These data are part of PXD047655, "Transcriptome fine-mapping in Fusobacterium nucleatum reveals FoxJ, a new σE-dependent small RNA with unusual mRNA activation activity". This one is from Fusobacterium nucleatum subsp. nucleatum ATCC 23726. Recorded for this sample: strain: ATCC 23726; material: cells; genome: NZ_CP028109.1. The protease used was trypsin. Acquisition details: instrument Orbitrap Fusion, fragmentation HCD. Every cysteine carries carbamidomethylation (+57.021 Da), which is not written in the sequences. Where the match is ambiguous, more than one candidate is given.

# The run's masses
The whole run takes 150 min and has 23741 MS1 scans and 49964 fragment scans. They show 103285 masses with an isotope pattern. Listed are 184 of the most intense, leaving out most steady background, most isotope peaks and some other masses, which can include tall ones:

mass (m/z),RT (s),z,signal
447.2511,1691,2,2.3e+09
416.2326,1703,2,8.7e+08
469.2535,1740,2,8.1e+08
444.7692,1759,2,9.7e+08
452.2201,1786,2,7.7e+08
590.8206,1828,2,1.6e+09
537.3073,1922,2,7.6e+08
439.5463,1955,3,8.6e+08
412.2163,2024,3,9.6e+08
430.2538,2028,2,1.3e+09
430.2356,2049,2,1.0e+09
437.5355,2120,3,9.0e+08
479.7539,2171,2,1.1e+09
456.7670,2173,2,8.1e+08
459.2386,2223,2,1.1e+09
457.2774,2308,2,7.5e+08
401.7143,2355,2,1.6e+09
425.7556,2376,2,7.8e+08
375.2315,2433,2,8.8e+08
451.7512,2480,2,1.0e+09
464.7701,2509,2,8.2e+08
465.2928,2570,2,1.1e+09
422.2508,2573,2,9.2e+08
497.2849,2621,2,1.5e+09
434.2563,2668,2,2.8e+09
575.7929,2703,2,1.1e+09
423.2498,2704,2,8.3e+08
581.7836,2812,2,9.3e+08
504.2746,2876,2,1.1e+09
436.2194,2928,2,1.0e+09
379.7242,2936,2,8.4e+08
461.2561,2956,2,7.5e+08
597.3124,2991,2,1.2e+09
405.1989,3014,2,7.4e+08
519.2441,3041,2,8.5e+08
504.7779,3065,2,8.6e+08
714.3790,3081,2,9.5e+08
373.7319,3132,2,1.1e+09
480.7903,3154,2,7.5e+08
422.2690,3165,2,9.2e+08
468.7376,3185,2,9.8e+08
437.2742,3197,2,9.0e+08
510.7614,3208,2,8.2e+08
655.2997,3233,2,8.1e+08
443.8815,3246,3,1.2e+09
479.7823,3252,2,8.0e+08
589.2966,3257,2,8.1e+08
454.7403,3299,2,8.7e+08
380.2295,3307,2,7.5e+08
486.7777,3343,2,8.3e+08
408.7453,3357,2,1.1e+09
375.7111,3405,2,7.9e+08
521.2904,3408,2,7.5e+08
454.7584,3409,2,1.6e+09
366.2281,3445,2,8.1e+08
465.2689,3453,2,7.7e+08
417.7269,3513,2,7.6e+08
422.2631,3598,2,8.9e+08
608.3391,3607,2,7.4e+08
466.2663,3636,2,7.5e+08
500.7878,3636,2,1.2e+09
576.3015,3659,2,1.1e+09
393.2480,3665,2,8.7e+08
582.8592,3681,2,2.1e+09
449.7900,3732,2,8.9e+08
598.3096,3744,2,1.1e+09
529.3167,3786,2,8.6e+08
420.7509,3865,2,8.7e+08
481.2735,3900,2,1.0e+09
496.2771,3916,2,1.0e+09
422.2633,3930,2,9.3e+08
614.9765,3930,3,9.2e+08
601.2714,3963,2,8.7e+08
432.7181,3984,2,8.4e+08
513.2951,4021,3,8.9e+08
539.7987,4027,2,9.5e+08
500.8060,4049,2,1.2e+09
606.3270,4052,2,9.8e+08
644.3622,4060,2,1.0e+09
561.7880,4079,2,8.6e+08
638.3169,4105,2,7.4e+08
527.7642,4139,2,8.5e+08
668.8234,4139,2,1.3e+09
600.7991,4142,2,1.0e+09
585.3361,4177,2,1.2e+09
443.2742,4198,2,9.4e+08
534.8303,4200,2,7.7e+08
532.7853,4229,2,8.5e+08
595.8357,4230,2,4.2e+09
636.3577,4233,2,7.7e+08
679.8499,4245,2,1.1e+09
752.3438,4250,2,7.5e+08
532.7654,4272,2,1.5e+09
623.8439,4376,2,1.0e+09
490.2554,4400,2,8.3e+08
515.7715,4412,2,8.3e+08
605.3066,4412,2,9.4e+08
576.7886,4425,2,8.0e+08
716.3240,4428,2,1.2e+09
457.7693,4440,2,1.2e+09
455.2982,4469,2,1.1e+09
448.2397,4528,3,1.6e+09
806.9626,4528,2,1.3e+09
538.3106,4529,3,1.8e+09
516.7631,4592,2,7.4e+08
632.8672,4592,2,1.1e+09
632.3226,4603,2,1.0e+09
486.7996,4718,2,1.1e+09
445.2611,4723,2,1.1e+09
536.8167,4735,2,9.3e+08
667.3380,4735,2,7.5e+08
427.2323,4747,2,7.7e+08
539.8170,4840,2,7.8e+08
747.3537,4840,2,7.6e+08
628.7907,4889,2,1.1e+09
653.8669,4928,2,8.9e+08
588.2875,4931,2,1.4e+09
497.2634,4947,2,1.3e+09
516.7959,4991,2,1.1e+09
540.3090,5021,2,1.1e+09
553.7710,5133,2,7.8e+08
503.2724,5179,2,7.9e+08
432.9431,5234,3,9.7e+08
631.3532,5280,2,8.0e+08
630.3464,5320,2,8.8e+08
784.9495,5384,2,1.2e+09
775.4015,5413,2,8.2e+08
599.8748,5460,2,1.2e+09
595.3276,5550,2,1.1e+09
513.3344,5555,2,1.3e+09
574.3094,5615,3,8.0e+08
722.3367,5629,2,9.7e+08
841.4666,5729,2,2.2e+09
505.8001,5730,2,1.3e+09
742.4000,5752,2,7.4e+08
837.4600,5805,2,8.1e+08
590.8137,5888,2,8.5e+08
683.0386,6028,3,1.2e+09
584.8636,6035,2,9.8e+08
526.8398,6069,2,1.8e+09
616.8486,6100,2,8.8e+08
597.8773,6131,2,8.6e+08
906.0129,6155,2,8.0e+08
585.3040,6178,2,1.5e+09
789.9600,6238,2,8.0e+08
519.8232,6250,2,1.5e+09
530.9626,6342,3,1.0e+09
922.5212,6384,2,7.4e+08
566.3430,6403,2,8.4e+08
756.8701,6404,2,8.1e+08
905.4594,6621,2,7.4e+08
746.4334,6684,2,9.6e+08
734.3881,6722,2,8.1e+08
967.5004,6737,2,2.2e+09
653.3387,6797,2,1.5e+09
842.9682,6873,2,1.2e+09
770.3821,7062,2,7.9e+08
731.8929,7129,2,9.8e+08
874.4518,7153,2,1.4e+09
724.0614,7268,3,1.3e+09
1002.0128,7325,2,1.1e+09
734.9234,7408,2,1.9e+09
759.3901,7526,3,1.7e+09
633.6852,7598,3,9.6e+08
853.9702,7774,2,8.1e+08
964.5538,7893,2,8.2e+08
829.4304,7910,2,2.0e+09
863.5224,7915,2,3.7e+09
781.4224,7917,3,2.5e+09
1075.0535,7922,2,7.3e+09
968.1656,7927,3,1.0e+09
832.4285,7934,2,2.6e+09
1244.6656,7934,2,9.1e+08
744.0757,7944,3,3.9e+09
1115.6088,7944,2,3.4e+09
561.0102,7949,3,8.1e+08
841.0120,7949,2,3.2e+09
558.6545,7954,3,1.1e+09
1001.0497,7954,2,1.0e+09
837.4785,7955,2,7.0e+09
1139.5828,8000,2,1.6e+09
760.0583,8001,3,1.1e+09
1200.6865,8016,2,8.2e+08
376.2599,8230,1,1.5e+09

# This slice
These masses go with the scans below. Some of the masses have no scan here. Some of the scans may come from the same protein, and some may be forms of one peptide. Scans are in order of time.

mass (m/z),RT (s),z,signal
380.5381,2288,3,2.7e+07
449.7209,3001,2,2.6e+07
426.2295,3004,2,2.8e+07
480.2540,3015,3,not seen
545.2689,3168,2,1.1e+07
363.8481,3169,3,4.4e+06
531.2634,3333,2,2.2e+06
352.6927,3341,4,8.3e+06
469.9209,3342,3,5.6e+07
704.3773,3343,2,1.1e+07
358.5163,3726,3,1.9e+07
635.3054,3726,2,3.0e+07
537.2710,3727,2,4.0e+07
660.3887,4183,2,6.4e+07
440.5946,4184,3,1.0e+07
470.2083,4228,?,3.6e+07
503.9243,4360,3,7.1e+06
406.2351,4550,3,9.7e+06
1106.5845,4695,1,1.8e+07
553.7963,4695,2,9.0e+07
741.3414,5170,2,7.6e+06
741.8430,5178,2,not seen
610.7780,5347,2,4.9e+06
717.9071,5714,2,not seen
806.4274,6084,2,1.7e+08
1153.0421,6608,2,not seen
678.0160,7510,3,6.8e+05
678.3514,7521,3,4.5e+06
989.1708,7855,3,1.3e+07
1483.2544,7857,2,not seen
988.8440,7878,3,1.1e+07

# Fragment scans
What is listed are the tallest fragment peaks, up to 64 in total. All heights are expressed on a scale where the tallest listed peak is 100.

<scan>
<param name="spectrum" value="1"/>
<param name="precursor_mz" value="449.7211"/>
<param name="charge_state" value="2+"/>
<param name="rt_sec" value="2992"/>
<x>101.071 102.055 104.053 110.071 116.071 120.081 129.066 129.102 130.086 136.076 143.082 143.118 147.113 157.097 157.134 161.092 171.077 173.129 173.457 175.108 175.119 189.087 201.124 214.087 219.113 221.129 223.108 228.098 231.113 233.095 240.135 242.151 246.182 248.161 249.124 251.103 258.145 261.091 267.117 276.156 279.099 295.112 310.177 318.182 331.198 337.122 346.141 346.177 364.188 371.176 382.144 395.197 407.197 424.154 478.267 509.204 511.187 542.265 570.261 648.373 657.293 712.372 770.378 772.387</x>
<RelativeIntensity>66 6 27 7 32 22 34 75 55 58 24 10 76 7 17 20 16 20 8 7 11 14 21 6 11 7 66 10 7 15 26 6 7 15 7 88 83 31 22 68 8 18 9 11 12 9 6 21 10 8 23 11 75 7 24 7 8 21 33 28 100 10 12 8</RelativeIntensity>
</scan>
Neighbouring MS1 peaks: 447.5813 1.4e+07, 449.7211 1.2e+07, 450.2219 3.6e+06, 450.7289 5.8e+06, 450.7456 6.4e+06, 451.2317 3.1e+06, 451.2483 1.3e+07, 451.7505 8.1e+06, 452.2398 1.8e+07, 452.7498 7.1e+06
Proposed peptide: GAISYMEK
Chance of being right: 0.99
From: DAK2 domain fusion protein YloV (degV, D5REZ9)
Peaks accounted for:
147.113  y1
276.156  y2
407.197  y3
570.261  y4
657.293  y5
770.378  y6
129.066  b2
242.151  b3
129.102  y1-H2O
130.086  y1-NH3
258.145  y2-H2O
101.071  a2
173.129  int(IS-CO)
201.124  int(IS)
223.108  int(SY-CO)
233.095  int(ME-CO)
251.103  int(SY)
261.091  int(ME)
267.117  int(YM-CO)
295.112  int(YM)
346.177  int(ISY-H2O)
364.188  int(ISY)
382.144  int(SYM)
424.154  int(YME)
511.187  int(SYME)
102.055  imm E
104.053  imm M
136.076  imm Y

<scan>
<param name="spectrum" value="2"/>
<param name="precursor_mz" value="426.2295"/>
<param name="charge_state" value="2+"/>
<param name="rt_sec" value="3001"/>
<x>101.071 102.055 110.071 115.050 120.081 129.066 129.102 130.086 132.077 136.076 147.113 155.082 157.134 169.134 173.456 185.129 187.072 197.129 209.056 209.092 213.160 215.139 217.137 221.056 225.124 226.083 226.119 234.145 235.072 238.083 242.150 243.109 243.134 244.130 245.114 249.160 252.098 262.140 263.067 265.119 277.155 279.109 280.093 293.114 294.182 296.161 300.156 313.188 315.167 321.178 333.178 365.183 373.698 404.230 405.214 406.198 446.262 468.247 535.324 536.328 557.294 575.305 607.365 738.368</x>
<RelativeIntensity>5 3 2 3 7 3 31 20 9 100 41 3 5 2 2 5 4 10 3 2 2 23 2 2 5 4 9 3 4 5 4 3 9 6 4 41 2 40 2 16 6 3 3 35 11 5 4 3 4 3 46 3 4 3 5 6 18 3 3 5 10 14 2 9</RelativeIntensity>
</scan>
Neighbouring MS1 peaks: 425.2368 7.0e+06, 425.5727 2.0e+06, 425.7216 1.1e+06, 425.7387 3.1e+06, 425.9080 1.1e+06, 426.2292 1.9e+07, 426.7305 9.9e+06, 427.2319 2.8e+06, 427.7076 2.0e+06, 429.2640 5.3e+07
Proposed peptide: LYEIADK
Chance of being right: 0.99
From: DAK2 domain fusion protein YloV (degV, D5REZ9)
Peaks accounted for:
147.113  y1
262.140  y2
333.178  y3
446.262  y4
575.305  y5
738.368  y6
277.155  b2
406.198  b3
129.102  y1-H2O
130.086  y1-NH3
244.130  y2-H2O
245.114  y2-NH3
315.167  y3-H2O
557.294  y5-H2O
249.160  a2
157.134  int(IA-CO)
185.129  int(IA)
187.072  int(AD)
215.139  int(EI-CO)
225.124  int(EI-H2O)
243.134  int(EI)
265.119  int(YE-CO)
293.114  int(YE)
300.156  int(IAD)
102.055  imm E
136.076  imm Y

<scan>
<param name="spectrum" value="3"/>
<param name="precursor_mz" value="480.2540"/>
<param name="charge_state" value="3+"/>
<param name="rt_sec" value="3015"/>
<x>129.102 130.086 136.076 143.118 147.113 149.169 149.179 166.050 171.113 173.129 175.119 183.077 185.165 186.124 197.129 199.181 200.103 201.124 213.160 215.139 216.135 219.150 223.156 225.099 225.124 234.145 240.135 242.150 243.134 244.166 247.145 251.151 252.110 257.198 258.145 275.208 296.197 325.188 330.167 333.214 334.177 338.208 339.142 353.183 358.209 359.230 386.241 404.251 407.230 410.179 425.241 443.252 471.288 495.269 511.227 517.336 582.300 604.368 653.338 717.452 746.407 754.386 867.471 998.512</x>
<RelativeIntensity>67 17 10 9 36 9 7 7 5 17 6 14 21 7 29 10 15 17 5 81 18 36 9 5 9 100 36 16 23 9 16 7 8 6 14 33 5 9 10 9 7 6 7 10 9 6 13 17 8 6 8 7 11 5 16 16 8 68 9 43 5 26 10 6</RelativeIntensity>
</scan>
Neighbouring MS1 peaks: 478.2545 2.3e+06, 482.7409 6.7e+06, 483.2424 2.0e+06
Proposed peptide: AQAGIMITASHNPK
Chance of being right: 0.99
From: Phosphoglucomutase/phosphomannomutase, alpha/beta/alpha domain II (pgm, D5RAG9)
Peaks accounted for:
147.113  y1
244.166  y2
358.209  y3
495.269  y4
582.300  y5
653.338  y6
754.386  y7
867.471  y8
998.512  y9
200.103  b2
129.102  y1-H2O
130.086  y1-NH3
183.077  b2-NH3

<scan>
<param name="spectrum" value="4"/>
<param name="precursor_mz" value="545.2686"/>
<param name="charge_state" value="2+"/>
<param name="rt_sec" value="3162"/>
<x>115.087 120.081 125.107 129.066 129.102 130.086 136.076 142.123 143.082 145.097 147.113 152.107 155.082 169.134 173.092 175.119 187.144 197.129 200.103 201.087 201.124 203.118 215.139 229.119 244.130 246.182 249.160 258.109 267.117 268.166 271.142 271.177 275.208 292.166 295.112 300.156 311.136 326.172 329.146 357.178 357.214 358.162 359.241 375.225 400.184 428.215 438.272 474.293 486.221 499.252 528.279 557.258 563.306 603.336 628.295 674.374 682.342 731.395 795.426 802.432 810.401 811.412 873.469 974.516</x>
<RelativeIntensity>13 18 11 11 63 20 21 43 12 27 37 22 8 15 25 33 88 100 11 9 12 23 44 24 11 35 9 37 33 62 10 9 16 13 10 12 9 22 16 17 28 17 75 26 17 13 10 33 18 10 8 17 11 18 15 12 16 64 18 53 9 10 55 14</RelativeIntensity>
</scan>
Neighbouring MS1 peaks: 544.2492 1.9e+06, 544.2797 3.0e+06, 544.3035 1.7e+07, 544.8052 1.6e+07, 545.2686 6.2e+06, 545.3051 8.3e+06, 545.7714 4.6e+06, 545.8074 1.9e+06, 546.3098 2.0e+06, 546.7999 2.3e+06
Proposed peptide: M[Oxidation]FLDEYKK
Chance of being right: 0.90
From: Phosphoglucomutase/phosphomannomutase, alpha/beta/alpha domain II (pgm, D5RAG9)
Peaks accounted for:
147.113  y1
275.208  y2
438.272  y3
682.342  y5
795.426  y6
295.112  b2
129.102  y1-H2O
130.086  y1-NH3
267.117  a2
120.081  imm F
136.076  imm Y

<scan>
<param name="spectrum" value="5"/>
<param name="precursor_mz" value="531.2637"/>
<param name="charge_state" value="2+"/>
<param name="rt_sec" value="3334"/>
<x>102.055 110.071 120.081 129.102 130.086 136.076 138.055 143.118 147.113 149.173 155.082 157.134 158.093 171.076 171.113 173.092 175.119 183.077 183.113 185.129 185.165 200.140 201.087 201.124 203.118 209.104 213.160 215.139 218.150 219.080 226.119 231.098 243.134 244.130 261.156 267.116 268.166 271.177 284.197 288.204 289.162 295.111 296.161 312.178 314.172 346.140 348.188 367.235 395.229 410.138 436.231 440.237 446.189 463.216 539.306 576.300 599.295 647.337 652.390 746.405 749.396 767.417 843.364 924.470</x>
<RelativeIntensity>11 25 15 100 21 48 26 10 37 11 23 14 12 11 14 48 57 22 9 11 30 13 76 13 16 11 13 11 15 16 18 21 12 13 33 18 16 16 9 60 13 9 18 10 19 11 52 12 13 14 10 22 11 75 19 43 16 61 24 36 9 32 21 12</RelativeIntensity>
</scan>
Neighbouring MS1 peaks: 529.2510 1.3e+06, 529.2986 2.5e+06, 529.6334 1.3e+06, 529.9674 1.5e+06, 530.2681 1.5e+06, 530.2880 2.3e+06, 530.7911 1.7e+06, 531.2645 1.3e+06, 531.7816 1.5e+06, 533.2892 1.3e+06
Proposed peptide: M[Oxidation]FDLVQHR
Chance of being right: 0.99
From: Na+/H+ antiporter NhaC (nhaC, D5RBZ4)
Peaks accounted for:
175.119  y1
312.178  y2
440.237  y3
539.306  y4
652.390  y5
767.417  y6
295.111  b2
410.138  b3
158.093  y1-NH3
346.140  b3-CH4SO
267.116  a2
110.071  imm H
120.081  imm F

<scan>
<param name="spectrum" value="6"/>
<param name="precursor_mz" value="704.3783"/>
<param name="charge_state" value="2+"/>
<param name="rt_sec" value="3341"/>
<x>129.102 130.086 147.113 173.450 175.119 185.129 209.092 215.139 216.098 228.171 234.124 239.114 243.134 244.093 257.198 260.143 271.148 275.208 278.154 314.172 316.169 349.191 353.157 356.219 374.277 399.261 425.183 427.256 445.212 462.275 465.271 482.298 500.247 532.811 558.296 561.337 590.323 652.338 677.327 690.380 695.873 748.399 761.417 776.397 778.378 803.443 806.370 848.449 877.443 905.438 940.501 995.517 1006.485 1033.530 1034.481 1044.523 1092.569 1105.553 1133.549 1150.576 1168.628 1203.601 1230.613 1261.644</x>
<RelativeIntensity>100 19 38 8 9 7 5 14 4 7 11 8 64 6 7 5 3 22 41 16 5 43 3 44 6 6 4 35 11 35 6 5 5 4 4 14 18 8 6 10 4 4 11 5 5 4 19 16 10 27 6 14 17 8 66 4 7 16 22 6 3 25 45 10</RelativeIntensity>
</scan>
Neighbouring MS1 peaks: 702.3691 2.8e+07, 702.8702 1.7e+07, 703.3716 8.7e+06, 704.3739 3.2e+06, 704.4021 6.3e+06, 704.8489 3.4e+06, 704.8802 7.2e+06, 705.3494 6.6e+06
Proposed peptide: LDDRYIEEVKK
Chance of being right: 0.99
From: Phosphoglucomutase/phosphomannomutase, alpha/beta/alpha domain II (pgm, D5RAG9)
Peaks accounted for:
147.113  y1
275.208  y2
374.277  y3
532.811  y8++
590.323  y9++
500.247  b4
776.397  b6
905.438  b7
1034.481  b8
1133.549  b9
1261.644  b10
129.102  y1-H2O
130.086  y1-NH3
257.198  y2-H2O
748.399  a6
877.443  a7
1006.485  a8
1105.553  a9

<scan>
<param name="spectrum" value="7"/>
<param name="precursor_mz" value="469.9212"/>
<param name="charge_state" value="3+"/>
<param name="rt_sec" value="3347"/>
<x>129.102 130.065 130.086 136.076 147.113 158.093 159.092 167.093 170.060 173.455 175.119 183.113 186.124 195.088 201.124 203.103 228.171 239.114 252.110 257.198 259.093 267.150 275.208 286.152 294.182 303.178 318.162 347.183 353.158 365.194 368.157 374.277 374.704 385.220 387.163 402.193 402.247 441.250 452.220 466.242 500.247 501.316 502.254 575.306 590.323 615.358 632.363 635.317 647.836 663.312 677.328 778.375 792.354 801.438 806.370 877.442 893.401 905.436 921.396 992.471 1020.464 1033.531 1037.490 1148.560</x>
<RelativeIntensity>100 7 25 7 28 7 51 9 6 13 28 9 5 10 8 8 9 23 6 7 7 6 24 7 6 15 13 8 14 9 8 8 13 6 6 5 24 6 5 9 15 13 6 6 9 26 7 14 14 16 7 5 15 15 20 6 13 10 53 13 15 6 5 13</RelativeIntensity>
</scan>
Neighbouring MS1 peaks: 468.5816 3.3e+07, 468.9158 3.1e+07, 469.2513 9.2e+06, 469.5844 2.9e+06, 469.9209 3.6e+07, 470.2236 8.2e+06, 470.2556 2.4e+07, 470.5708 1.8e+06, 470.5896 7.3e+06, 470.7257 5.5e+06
The same neutral mass as scan 6, in a different charge state and at about the same time. The peaks in common include scan 6's b4, b7, y1, y2, y3 and y9++.
Proposed peptide: LDDRYIEEVKK
Chance of being right: 0.98
From: Phosphoglucomutase/phosphomannomutase, alpha/beta/alpha domain II (pgm, D5RAG9)
Peaks accounted for:
147.113  y1
275.208  y2
374.277  y3
632.363  y5
590.323  y9++
647.836  y10++
500.247  b4
663.312  b5
905.436  b7
129.102  y1-H2O
130.086  y1-NH3
257.198  y2-H2O
201.124  a2
635.317  a5
877.442  a7
136.076  imm Y
Probably mixed in: THNLHWNVVGAR [z=3] - y1 175.119, b2 239.114, y3 303.178, b3 353.158, y4 402.247, b4 466.242, y5 501.316, y6 615.358, y7 801.438

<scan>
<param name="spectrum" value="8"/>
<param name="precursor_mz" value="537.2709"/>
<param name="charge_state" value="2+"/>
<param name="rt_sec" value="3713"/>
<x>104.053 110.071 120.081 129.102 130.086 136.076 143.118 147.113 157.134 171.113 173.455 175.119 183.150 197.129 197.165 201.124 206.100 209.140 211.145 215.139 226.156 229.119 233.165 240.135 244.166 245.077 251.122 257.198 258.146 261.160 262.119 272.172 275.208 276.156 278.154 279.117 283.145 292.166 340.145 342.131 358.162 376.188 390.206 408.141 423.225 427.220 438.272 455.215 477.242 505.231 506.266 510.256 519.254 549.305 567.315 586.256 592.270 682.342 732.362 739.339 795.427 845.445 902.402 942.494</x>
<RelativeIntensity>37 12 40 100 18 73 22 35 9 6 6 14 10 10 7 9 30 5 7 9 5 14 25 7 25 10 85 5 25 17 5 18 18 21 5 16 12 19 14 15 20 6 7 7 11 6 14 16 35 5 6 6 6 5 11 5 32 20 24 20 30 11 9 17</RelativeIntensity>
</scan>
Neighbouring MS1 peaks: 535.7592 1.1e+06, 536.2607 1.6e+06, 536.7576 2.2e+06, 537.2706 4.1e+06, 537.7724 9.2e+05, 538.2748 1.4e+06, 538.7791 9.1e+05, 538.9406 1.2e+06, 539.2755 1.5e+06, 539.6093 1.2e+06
Compared with scan 4, this peptide measures about 16.00 Da lighter. The peaks in common include scan 4's y1, y2, y3, y5 and y6. Moved by the same mass: that scan's b2 to 279.117.
Proposed peptide: MFLDEYKK
Chance of being right: 0.99
From: Phosphoglucomutase/phosphomannomutase, alpha/beta/alpha domain II (pgm, D5RAG9)
Peaks accounted for:
147.113  y1
275.208  y2
438.272  y3
567.315  y4
682.342  y5
795.427  y6
942.494  y7
279.117  b2
129.102  y1-H2O
130.086  y1-NH3
257.198  y2-H2O
549.305  y4-H2O
455.215  b7-H2O++
251.122  a2
358.162  int(LDE)
376.188  int(FLD)
408.141  int(DEY)
505.231  int(FLDE)
104.053  imm M
120.081  imm F
136.076  imm Y

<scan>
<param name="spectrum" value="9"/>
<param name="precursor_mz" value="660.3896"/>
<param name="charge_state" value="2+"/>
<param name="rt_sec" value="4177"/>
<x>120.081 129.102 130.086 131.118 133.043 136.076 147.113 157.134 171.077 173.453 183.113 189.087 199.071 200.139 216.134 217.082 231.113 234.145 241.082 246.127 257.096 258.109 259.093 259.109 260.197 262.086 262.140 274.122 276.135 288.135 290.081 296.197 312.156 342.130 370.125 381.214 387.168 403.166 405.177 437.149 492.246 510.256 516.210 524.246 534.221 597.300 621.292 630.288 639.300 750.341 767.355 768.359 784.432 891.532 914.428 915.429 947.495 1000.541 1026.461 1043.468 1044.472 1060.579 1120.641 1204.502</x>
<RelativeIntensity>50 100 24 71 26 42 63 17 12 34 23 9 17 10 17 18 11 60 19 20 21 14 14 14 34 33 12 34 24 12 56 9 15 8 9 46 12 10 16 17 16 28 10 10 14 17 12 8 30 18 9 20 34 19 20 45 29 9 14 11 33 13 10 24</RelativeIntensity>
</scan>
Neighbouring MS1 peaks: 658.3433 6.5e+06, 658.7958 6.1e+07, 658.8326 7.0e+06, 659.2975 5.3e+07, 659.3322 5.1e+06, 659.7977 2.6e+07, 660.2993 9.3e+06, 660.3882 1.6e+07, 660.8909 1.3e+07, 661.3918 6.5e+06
Proposed peptide: KATQGLANYIIK
Chance of being right: 0.99
From: Phosphoglucomutase/phosphomannomutase, alpha/beta/alpha domain II (pgm, D5RAG9)
Peaks accounted for:
147.113  y1
260.197  y2
891.532  y8
1120.641  y10
200.139  b2
784.432  b8
947.495  b9
1060.579  b10
129.102  y1-H2O
130.086  y1-NH3
183.113  b2-NH3
136.076  imm Y
Probably mixed in: ICEFQEEFSK [z=2] - y2 234.145, b2 274.122, y3 381.214, b3 403.166, y4 510.256, y5 639.300, y6 767.355, y7 914.428, y8 1043.468

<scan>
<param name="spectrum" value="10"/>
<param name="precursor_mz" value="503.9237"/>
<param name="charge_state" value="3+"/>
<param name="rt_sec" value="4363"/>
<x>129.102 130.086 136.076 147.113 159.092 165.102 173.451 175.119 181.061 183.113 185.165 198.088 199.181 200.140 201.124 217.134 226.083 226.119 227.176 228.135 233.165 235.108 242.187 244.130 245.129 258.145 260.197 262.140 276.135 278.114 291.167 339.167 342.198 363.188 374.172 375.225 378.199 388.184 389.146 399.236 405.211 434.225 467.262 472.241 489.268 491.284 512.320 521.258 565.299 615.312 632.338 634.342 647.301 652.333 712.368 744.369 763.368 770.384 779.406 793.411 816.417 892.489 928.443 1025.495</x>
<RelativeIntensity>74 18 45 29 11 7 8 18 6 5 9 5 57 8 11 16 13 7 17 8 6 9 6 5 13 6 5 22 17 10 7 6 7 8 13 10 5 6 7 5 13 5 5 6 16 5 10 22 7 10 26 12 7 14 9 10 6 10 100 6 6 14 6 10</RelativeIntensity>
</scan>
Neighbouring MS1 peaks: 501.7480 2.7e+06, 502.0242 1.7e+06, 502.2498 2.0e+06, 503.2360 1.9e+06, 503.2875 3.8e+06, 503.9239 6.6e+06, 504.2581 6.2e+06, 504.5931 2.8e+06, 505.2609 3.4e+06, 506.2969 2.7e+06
Proposed peptide: KWLDSNMLSASEK at M+1
Chance of being right: 0.90
From: Phosphoglucomutase/phosphomannomutase, alpha/beta/alpha domain II (pgm, D5RAG9)
Peaks accounted for:
147.113  y1
363.188  y3
434.225  y4
521.258  y5
634.342  y6
744.369  b6
129.102  y1-H2O
130.086  y1-NH3
258.145  y2-H2O
159.092  imm W
Probably mixed in: QDLKPFEYNLDK [z=3] - y2 262.140, y3 375.225, y4 489.268, y5 652.333, y7 928.443, y8 1025.495

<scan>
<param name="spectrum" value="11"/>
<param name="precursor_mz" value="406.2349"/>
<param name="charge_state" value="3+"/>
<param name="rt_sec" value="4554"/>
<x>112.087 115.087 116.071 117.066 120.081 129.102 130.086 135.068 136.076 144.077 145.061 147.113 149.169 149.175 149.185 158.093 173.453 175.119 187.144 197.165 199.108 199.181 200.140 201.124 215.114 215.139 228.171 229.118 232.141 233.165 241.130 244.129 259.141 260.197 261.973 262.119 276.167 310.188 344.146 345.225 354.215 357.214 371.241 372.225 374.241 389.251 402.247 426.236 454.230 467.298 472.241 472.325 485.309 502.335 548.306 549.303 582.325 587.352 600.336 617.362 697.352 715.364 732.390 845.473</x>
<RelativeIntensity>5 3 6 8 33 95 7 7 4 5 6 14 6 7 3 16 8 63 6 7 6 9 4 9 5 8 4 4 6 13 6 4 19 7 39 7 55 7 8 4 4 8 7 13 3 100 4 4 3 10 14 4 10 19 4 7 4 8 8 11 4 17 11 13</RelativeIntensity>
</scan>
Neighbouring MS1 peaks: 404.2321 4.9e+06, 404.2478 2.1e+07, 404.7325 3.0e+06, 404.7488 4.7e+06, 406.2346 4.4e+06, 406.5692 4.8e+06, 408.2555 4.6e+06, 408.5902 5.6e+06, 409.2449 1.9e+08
Proposed peptide: SGVKLDDILTR
Chance of being right: 0.99
From: DAK2 domain fusion protein YloV (degV, D5REZ9)
Peaks accounted for:
175.119  y1
276.167  y2
389.251  y3
502.335  y4
617.362  y5
732.390  y6
845.473  y7
145.061  b2
244.129  b3
372.225  b4
485.309  b5
600.336  b6
715.364  b7
158.093  y1-NH3
259.141  y2-NH3
371.241  y3-H2O
354.215  b4-H2O
467.298  b5-H2O
582.325  b6-H2O
697.352  b7-H2O
117.066  a2
187.144  int(LT-CO)
201.124  int(LD-CO)
215.139  int(LT)
228.171  int(VK)
229.118  int(LD)
344.146  int(LDD)
357.214  int(KLD)
472.241  int(KLDD)
112.087  imm R-NH3

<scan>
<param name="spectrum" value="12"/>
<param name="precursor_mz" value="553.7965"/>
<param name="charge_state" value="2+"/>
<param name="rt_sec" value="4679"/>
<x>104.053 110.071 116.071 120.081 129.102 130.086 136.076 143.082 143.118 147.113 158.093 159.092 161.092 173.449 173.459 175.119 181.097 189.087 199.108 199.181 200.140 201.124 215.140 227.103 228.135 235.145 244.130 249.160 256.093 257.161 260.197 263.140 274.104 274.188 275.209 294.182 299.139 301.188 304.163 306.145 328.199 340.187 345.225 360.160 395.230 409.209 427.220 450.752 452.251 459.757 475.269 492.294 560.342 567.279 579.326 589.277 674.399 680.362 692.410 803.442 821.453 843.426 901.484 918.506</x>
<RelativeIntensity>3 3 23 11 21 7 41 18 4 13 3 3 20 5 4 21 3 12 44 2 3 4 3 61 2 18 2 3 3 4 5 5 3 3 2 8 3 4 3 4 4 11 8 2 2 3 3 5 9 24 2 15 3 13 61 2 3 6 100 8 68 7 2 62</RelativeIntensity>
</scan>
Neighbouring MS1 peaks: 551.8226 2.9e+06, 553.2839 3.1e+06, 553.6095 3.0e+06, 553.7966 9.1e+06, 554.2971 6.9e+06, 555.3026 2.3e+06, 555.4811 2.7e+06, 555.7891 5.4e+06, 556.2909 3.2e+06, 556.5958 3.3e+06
Proposed peptide: STPELSFAVR
Chance of being right: 0.99
From: Phosphoglucomutase/phosphomannomutase, alpha/beta/alpha domain II (pgm, D5RAG9)
Peaks accounted for:
175.119  y1
274.188  y2
345.225  y3
492.294  y4
579.326  y5
692.410  y6
821.453  y7
918.506  y8
459.757  y8++
189.087  b2
158.093  y1-NH3
257.161  y2-NH3
328.199  y3-NH3
475.269  y4-NH3
674.399  y6-H2O
803.442  y7-H2O
901.484  y8-NH3
450.752  y8-H2O++
161.092  a2
181.097  int(TP-H2O)
199.108  int(TP)
201.124  int(LS)
227.103  int(PE)
306.145  int(SFA)
340.187  int(PEL)
427.220  int(PELS)
120.081  imm F

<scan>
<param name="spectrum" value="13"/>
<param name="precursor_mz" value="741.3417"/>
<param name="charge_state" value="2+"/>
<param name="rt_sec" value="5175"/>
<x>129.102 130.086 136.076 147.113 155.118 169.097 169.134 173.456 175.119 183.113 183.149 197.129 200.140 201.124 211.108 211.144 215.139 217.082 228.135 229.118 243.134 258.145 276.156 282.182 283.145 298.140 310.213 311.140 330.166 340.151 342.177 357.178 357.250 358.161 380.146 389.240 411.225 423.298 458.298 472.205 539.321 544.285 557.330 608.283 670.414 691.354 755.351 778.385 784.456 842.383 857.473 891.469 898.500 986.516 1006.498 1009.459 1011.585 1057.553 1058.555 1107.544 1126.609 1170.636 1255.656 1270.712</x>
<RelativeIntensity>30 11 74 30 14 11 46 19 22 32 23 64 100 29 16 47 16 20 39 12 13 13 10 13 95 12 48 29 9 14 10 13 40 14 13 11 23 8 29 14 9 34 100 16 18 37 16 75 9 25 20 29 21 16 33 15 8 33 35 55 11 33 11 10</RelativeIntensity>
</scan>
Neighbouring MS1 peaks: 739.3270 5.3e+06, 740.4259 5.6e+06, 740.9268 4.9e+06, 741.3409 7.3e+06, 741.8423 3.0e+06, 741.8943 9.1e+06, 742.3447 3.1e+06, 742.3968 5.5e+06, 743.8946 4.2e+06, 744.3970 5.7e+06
Proposed peptide: FYTDLSFGTAGM[Oxidation]R
Chance of being right: 0.90
From: Phosphoglucomutase/phosphomannomutase, alpha/beta/alpha domain II (pgm, D5RAG9)
Peaks accounted for:
175.119  y1
608.283  y6
755.351  y7
842.383  y8
311.140  b2
544.285  y6-CH4SO
691.354  y7-CH4SO
778.385  y8-CH4SO
891.469  y9-CH4SO
1006.498  y10-CH4SO
1107.544  y11-CH4SO
283.145  a2
136.076  imm Y
Probably mixed in: NLEDINNLPALEK [z=2] - y1 147.113, b2 228.135, y2 276.156, b3 357.178, y3 389.240, b4 472.205, y5 557.330, y6 670.414, y7 784.456, y8 898.500, y9 1011.585, y10 1126.609, y11 1255.656

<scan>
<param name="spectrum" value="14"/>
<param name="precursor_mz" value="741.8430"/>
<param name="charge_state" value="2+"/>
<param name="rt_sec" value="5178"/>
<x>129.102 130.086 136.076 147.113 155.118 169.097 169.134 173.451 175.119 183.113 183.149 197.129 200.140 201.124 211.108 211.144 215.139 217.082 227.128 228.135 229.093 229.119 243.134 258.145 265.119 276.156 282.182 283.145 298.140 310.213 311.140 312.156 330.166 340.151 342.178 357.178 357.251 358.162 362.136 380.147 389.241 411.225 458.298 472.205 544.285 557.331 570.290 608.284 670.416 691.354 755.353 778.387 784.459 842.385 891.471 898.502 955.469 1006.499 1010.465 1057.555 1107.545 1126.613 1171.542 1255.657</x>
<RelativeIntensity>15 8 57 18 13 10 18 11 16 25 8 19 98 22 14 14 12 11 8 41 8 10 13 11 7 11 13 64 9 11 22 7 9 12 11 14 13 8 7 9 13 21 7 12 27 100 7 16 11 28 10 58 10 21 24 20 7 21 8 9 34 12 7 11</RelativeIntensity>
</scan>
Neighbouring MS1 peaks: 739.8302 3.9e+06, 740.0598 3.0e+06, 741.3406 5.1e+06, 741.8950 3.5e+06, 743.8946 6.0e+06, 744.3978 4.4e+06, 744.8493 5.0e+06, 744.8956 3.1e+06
Proposed peptide: FYTDLSFGTAGM[Oxidation]R at M+1
Chance of being right: 0.90
From: Phosphoglucomutase/phosphomannomutase, alpha/beta/alpha domain II (pgm, D5RAG9)
Peaks accounted for:
175.119  y1
608.284  y6
755.353  y7
842.385  y8
955.469  y9
1171.542  y11
311.140  b2
544.285  y6-CH4SO
691.354  y7-CH4SO
778.387  y8-CH4SO
891.471  y9-CH4SO
1006.499  y10-CH4SO
1107.545  y11-CH4SO
283.145  a2
136.076  imm Y

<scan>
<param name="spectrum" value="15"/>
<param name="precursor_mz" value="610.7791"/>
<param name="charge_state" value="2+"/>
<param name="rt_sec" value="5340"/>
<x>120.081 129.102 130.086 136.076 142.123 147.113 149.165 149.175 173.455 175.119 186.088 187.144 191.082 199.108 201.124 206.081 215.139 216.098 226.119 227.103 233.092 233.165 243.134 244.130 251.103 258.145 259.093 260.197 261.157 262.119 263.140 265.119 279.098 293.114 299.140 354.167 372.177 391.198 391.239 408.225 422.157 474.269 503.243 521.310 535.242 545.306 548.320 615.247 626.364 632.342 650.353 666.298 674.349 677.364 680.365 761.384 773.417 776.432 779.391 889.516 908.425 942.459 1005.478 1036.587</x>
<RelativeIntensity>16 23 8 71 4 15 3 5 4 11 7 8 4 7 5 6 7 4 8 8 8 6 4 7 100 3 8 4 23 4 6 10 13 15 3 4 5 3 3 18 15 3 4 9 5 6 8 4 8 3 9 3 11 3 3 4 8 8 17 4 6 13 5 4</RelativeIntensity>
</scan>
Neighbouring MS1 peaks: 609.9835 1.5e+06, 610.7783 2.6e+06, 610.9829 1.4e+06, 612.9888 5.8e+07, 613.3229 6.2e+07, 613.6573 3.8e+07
Proposed peptide: DYYEELFNK
Chance of being right: 0.99
From: DAK2 domain fusion protein YloV (degV, D5REZ9)
Peaks accounted for:
147.113  y1
261.157  y2
408.225  y3
521.310  y4
650.353  y5
779.391  y6
942.459  y7
279.098  b2
129.102  y1-H2O
130.086  y1-NH3
244.130  y2-NH3
391.198  y3-NH3
632.342  y5-H2O
761.384  y6-H2O
251.103  a2
215.139  int(EL-CO)
243.134  int(EL)
259.093  int(EE)
262.119  int(FN)
265.119  int(YE-CO)
293.114  int(YE)
354.167  int(EEL-H2O)
372.177  int(EEL)
422.157  int(YEE)
535.242  int(YEEL)
120.081  imm F
136.076  imm Y

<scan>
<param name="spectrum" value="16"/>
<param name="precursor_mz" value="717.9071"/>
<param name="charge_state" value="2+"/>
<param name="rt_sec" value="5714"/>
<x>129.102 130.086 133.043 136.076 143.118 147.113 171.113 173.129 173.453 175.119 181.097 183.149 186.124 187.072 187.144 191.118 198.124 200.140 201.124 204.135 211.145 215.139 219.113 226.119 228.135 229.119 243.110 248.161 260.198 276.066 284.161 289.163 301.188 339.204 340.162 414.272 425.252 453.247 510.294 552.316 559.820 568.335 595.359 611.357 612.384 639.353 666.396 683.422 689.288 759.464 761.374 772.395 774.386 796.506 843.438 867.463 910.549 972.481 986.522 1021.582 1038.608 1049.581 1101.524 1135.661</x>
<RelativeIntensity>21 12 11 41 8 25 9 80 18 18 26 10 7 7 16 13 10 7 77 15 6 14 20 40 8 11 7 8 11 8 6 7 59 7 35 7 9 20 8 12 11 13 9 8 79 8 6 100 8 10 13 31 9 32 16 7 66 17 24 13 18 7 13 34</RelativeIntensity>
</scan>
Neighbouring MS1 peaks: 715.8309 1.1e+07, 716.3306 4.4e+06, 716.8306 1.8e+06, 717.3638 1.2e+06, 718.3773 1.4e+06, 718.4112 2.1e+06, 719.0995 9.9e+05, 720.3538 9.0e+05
Proposed peptide: ADLPQNIAPLLNR
Chance of being right: 0.99
From: Na+/H+ antiporter NhaC (nhaC, D5RBZ4)
Peaks accounted for:
175.119  y1
289.163  y2
612.384  y5
683.422  y6
796.506  y7
910.549  y8
1038.608  y9
1135.661  y10
568.335  y10++
187.072  b2
595.359  y5-NH3
666.396  y6-NH3
1021.582  y9-NH3
559.820  y10-NH3++
339.204  int(LPQ)
340.162  int(PQN)
453.247  int(LPQN)

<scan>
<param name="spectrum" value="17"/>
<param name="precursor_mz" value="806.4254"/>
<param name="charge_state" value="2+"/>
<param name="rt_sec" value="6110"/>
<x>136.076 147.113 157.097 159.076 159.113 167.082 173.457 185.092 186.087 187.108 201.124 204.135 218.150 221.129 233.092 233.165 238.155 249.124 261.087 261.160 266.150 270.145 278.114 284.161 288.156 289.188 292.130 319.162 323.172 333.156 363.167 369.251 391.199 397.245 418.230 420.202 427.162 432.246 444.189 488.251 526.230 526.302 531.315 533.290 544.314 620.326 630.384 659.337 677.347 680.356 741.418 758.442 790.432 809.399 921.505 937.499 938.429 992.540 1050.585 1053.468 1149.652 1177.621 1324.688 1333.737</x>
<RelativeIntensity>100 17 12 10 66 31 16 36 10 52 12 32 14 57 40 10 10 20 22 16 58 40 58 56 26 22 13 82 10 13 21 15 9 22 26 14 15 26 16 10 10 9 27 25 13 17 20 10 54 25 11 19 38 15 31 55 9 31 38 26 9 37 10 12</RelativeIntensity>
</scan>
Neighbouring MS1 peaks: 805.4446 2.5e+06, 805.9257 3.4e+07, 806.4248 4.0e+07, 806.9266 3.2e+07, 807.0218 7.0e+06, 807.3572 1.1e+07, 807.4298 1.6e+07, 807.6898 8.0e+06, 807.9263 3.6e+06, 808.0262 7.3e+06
Proposed peptide: SVTFGQAYQVLEAAK
Chance of being right: 0.99
From: DAK2 domain fusion protein YloV (degV, D5REZ9)
Peaks accounted for:
147.113  y1
218.150  y2
289.188  y3
418.230  y4
531.315  y5
630.384  y6
758.442  y7
921.505  y8
992.540  y9
1177.621  y11
1324.688  y12
187.108  b2
288.156  b3
201.124  y2-NH3
741.418  y7-NH3
270.145  b3-H2O
159.113  a2
333.156  int(FGQ)
363.167  int(QAY)
391.199  int(YQV)
136.076  imm Y

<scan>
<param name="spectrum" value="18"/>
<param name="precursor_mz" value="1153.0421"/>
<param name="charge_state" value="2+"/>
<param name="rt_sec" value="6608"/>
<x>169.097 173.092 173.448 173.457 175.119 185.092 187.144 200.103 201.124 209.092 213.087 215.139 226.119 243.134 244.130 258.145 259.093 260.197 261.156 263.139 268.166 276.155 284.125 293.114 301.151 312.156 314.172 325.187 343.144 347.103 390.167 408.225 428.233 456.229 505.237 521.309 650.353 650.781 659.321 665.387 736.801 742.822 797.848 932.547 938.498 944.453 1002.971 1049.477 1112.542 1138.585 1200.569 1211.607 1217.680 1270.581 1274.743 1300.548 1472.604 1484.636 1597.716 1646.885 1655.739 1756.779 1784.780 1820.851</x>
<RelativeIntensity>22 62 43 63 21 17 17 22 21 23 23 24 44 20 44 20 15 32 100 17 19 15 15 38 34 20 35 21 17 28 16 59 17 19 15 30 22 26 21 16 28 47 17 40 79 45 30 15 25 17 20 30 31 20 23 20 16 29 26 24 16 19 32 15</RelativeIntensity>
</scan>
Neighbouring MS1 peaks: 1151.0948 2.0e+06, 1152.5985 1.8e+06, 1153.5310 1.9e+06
Relative to scan 15, the neutral mass is about 1084.53 Da heavier. The peaks in common include that scan's y2, y3, y4 and y5.
Proposed peptide: TAQPSPAEFRDYYEELFNK
Chance of being right: 0.90
From: DAK2 domain fusion protein YloV (degV, D5REZ9)
Peaks accounted for:
261.156  y2
408.225  y3
521.309  y4
650.353  y5
1820.851  y14
1002.971  y16++
173.092  b2
301.151  b3
1200.569  b11
1655.739  b14
1784.780  b15
244.130  y2-NH3
284.125  b3-NH3
1756.779  a15

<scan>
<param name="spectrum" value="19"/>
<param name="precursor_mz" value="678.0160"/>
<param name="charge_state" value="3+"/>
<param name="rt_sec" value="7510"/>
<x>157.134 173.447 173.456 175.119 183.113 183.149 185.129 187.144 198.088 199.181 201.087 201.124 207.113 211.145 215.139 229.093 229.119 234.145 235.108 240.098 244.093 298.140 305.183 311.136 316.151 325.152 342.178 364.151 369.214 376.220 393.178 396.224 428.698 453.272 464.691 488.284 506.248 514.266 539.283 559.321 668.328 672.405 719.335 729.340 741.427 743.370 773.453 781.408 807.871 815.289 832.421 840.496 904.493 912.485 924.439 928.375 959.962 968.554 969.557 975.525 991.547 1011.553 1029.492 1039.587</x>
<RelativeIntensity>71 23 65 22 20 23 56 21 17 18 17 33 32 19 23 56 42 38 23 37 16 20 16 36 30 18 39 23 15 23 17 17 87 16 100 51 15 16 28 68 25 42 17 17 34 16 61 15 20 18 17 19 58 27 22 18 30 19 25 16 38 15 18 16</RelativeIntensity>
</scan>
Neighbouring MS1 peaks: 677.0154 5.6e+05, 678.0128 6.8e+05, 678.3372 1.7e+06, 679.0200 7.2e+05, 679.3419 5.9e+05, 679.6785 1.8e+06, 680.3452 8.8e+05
Proposed peptide: LDSVENALNTAMTLAGNGIK
Chance of being right: 0.50
Next best: LDSVENAINTAMTLAGNGIK, probability 0.50
From: Phosphoglucomutase/phosphomannomutase, alpha/beta/alpha domain II (pgm, D5RAG9)
Fragments explained for the leading candidate:
488.284  y5
559.321  y6
672.405  y7
773.453  y8
904.493  y9
975.525  y10
229.119  b2
316.151  b3
729.340  b7
298.140  b3-H2O
201.124  a2
229.093  int(GNG)
342.178  int(GNGI)

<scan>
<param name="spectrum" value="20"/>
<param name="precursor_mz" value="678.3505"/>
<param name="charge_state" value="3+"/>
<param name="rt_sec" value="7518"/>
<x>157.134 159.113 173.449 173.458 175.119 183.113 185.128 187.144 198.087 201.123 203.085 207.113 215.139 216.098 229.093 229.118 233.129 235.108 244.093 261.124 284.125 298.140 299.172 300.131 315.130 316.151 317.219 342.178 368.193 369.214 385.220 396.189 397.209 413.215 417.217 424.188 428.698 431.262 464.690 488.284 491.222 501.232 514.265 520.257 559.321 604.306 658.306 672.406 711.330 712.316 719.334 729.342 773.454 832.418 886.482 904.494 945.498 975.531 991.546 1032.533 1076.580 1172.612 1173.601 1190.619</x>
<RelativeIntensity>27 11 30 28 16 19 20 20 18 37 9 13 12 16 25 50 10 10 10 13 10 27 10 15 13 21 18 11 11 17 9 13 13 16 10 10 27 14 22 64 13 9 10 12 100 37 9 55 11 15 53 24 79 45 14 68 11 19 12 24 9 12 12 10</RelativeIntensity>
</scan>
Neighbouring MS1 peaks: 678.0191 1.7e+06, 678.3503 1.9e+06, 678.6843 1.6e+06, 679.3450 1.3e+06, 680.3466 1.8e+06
Proposed peptide: LDSVENALNTAMTLAGNGIK at M+1
Chance of being right: 0.50
Next best: LDSVENAINTAMTLAGNGIK at M+1, probability 0.50
From: Phosphoglucomutase/phosphomannomutase, alpha/beta/alpha domain II (pgm, D5RAG9)
Fragments explained for the leading candidate:
317.219  y3
159.113  y3++
431.262  y4
488.284  y5
559.321  y6
672.406  y7
773.454  y8
904.494  y9
975.531  y10
1076.580  y11
1190.619  y12
229.118  b2
316.151  b3
658.306  b6
729.342  b7
886.482  y9-H2O
1172.612  y12-H2O
1173.601  y12-NH3
298.140  b3-H2O
397.209  b4-H2O
711.330  b7-H2O
712.316  b7-NH3
201.123  a2
157.134  int(AL-CO)
185.128  int(AL)
187.144  int(TL-CO)
198.087  int(NT-H2O)
203.085  int(AM)
215.139  int(TL)
216.098  int(NT)
229.093  int(GNG)
244.093  int(EN)
299.172  int(NAL)
300.131  int(AGNG)
315.130  int(ENA)
342.178  int(GNGI)
413.215  int(NALN)
417.217  int(AMTL)

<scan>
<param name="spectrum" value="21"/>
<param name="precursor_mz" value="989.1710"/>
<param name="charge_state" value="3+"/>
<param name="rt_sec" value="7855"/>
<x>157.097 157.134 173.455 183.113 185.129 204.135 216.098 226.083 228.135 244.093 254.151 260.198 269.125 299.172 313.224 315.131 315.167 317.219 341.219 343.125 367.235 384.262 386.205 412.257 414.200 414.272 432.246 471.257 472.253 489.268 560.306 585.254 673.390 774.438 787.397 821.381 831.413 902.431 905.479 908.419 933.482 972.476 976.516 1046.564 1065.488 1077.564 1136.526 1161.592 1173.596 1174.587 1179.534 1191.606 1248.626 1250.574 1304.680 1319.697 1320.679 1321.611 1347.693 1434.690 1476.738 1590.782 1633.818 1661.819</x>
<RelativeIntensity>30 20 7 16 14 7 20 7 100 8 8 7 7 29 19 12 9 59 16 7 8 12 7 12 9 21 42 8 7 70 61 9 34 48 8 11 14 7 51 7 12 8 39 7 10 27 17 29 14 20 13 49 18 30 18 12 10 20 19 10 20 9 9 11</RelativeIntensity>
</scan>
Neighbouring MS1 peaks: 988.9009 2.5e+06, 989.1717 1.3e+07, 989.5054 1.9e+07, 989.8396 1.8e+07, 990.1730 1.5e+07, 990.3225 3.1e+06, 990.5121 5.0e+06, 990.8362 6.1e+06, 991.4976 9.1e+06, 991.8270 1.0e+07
Proposed peptide: GVAIAYDSRLDSVENALNTAMTLAGN[Deamidated]GIK
Chance of being right: 0.50
Next best: GVAIAYDSRLDSVENAINTAMTLAGN[Deamidated]GIK, probability 0.50
From: Phosphoglucomutase/phosphomannomutase, alpha/beta/alpha domain II (pgm, D5RAG9)
Fragments explained for the leading candidate:
260.198  y2
317.219  y3
432.246  y4
489.268  y5
560.306  y6
673.390  y7
774.438  y8
905.479  y9
976.516  y10
1077.564  y11
1191.606  y12
1304.680  y13
157.097  b2
228.135  b3
341.219  b4
412.257  b5
933.482  b9
1046.564  b10
1161.592  b11
1248.626  b12
1347.693  b13
1476.738  b14
1590.782  b15
1661.819  b16
831.413  b16++
1173.596  y12-H2O
1174.587  y12-NH3
313.224  a4
384.262  a5
1319.697  a13
1633.818  a16
157.134  int(AI-CO)
185.129  int(AI)
216.098  int(NT)
226.083  int(EN-H2O)
244.093  int(EN)
299.172  int(NAL)
315.131  int(ENA)
414.200  int(VENA)
472.253  int(DSRL)

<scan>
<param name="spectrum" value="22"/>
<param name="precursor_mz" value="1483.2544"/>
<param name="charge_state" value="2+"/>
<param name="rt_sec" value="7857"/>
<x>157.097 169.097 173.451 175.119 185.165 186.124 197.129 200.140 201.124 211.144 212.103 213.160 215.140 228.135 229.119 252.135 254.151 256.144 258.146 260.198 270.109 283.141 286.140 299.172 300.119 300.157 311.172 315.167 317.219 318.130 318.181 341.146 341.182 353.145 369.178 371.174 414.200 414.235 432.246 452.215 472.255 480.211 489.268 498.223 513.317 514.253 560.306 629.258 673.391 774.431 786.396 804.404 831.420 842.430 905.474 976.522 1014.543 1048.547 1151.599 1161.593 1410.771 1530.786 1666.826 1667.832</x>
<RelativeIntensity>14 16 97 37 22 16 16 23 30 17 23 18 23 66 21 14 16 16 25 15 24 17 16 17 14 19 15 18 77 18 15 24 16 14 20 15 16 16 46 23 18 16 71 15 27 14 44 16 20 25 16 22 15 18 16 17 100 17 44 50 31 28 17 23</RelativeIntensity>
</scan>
Proposed peptide: no confident match

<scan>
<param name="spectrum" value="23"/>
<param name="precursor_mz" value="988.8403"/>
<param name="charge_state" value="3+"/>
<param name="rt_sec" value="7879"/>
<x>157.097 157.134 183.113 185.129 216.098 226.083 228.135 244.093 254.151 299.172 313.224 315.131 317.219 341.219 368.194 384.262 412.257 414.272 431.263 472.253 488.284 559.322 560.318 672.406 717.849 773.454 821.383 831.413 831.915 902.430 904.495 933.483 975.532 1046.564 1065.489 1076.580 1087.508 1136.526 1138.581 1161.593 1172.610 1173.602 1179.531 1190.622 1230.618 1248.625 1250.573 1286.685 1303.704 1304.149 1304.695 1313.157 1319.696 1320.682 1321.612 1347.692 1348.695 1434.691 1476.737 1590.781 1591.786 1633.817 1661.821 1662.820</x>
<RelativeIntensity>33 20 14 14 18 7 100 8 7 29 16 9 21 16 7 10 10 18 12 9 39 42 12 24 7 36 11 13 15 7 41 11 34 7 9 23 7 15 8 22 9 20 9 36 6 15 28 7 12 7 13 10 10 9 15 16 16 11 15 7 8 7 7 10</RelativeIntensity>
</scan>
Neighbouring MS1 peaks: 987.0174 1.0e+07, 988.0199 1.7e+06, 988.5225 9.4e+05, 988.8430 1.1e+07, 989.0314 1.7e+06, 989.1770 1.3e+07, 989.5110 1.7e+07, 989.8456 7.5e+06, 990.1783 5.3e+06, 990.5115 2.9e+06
Proposed peptide: GVAIAYDSRLDSVENALNTAMTLAGNGIK
Chance of being right: 0.50
Next best: GVAIAYDSRLDSVENAINTAMTLAGNGIK, probability 0.50
From: Phosphoglucomutase/phosphomannomutase, alpha/beta/alpha domain II (pgm, D5RAG9)
Fragments explained for the leading candidate:
317.219  y3
431.263  y4
488.284  y5
559.322  y6
672.406  y7
773.454  y8
904.495  y9
975.532  y10
1076.580  y11
1190.622  y12
1303.704  y13
157.097  b2
228.135  b3
341.219  b4
412.257  b5
933.483  b9
1046.564  b10
1161.593  b11
1248.625  b12
1347.692  b13
1476.737  b14
1590.781  b15
1661.821  b16
831.413  b16++
1172.610  y12-H2O
1173.602  y12-NH3
1286.685  y13-NH3
1304.149  y25-NH3++
1230.618  b12-H2O
313.224  a4
384.262  a5
1319.696  a13
1633.817  a16
157.134  int(AI-CO)
185.129  int(AI)
216.098  int(NT)
226.083  int(EN-H2O)
244.093  int(EN)
299.172  int(NAL)
315.131  int(ENA)
472.253  int(DSRL)
831.915  b16++ iso1
1348.695  b13 iso1
1591.786  b15 iso1
1662.820  b16 iso1

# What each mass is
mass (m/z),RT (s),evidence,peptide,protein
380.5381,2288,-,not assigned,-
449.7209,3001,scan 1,GAISYMEK,degV
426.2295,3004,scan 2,LYEIADK,degV
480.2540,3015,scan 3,AQAGIMITASHNPK,pgm
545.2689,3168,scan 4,M[Oxidation]FLDEYKK,pgm
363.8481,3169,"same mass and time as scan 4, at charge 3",M[Oxidation]FLDEYKK,pgm
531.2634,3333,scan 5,M[Oxidation]FDLVQHR,nhaC
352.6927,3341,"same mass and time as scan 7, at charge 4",LDDRYIEEVKK,pgm
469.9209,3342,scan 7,LDDRYIEEVKK,pgm
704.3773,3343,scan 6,LDDRYIEEVKK,pgm
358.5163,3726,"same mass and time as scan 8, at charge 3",MFLDEYKK,pgm
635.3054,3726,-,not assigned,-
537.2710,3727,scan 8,MFLDEYKK,pgm
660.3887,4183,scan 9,KATQGLANYIIK,pgm
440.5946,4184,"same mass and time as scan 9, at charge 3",KATQGLANYIIK,pgm
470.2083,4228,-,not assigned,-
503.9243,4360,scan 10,KWLDSNMLSASEK at M+1,pgm
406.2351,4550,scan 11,SGVKLDDILTR,degV
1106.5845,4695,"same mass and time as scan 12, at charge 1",STPELSFAVR,pgm
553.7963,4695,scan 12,STPELSFAVR,pgm
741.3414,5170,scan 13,FYTDLSFGTAGM[Oxidation]R,pgm
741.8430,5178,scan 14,FYTDLSFGTAGM[Oxidation]R at M+1,pgm
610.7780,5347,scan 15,DYYEELFNK,degV
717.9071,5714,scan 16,ADLPQNIAPLLNR,nhaC
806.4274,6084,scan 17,SVTFGQAYQVLEAAK,degV
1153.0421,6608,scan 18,TAQPSPAEFRDYYEELFNK,degV
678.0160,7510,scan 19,LDSVENALNTAMTLAGNGIK (I or L uncertain),pgm
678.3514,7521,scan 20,LDSVENALNTAMTLAGNGIK at M+1 (I or L uncertain),pgm
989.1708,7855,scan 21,GVAIAYDSRLDSVENALNTAMTLAGN[Deamidated]GIK (I or L uncertain),pgm
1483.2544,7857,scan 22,not assigned,-
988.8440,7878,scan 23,GVAIAYDSRLDSVENALNTAMTLAGNGIK (I or L uncertain),pgm

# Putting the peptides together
- Scans 1, 2, 11, 15, 17 and 18: 6 peptides of DAK2 domain fusion protein YloV (degV, D5REZ9). These scans cover residues 622-640, 681-695, 699-716 and 770-777 of its 845 residues.
- Scans 3, 4, 6, 7, 8, 9, 10, 12, 13, 14, 19, 20, 21 and 23: 9 peptides of Phosphoglucomutase/phosphomannomutase, alpha/beta/alpha domain II (pgm, D5RAG9). These scans cover residues 19-38, 55-67, 84-95, 105-133, 142-151, 155-168 and 225-235 of its 580 residues.
- Scans 5 and 16: 2 peptides of Na+/H+ antiporter NhaC (nhaC, D5RBZ4). These scans cover residues 1-8 and 296-308 of its 459 residues.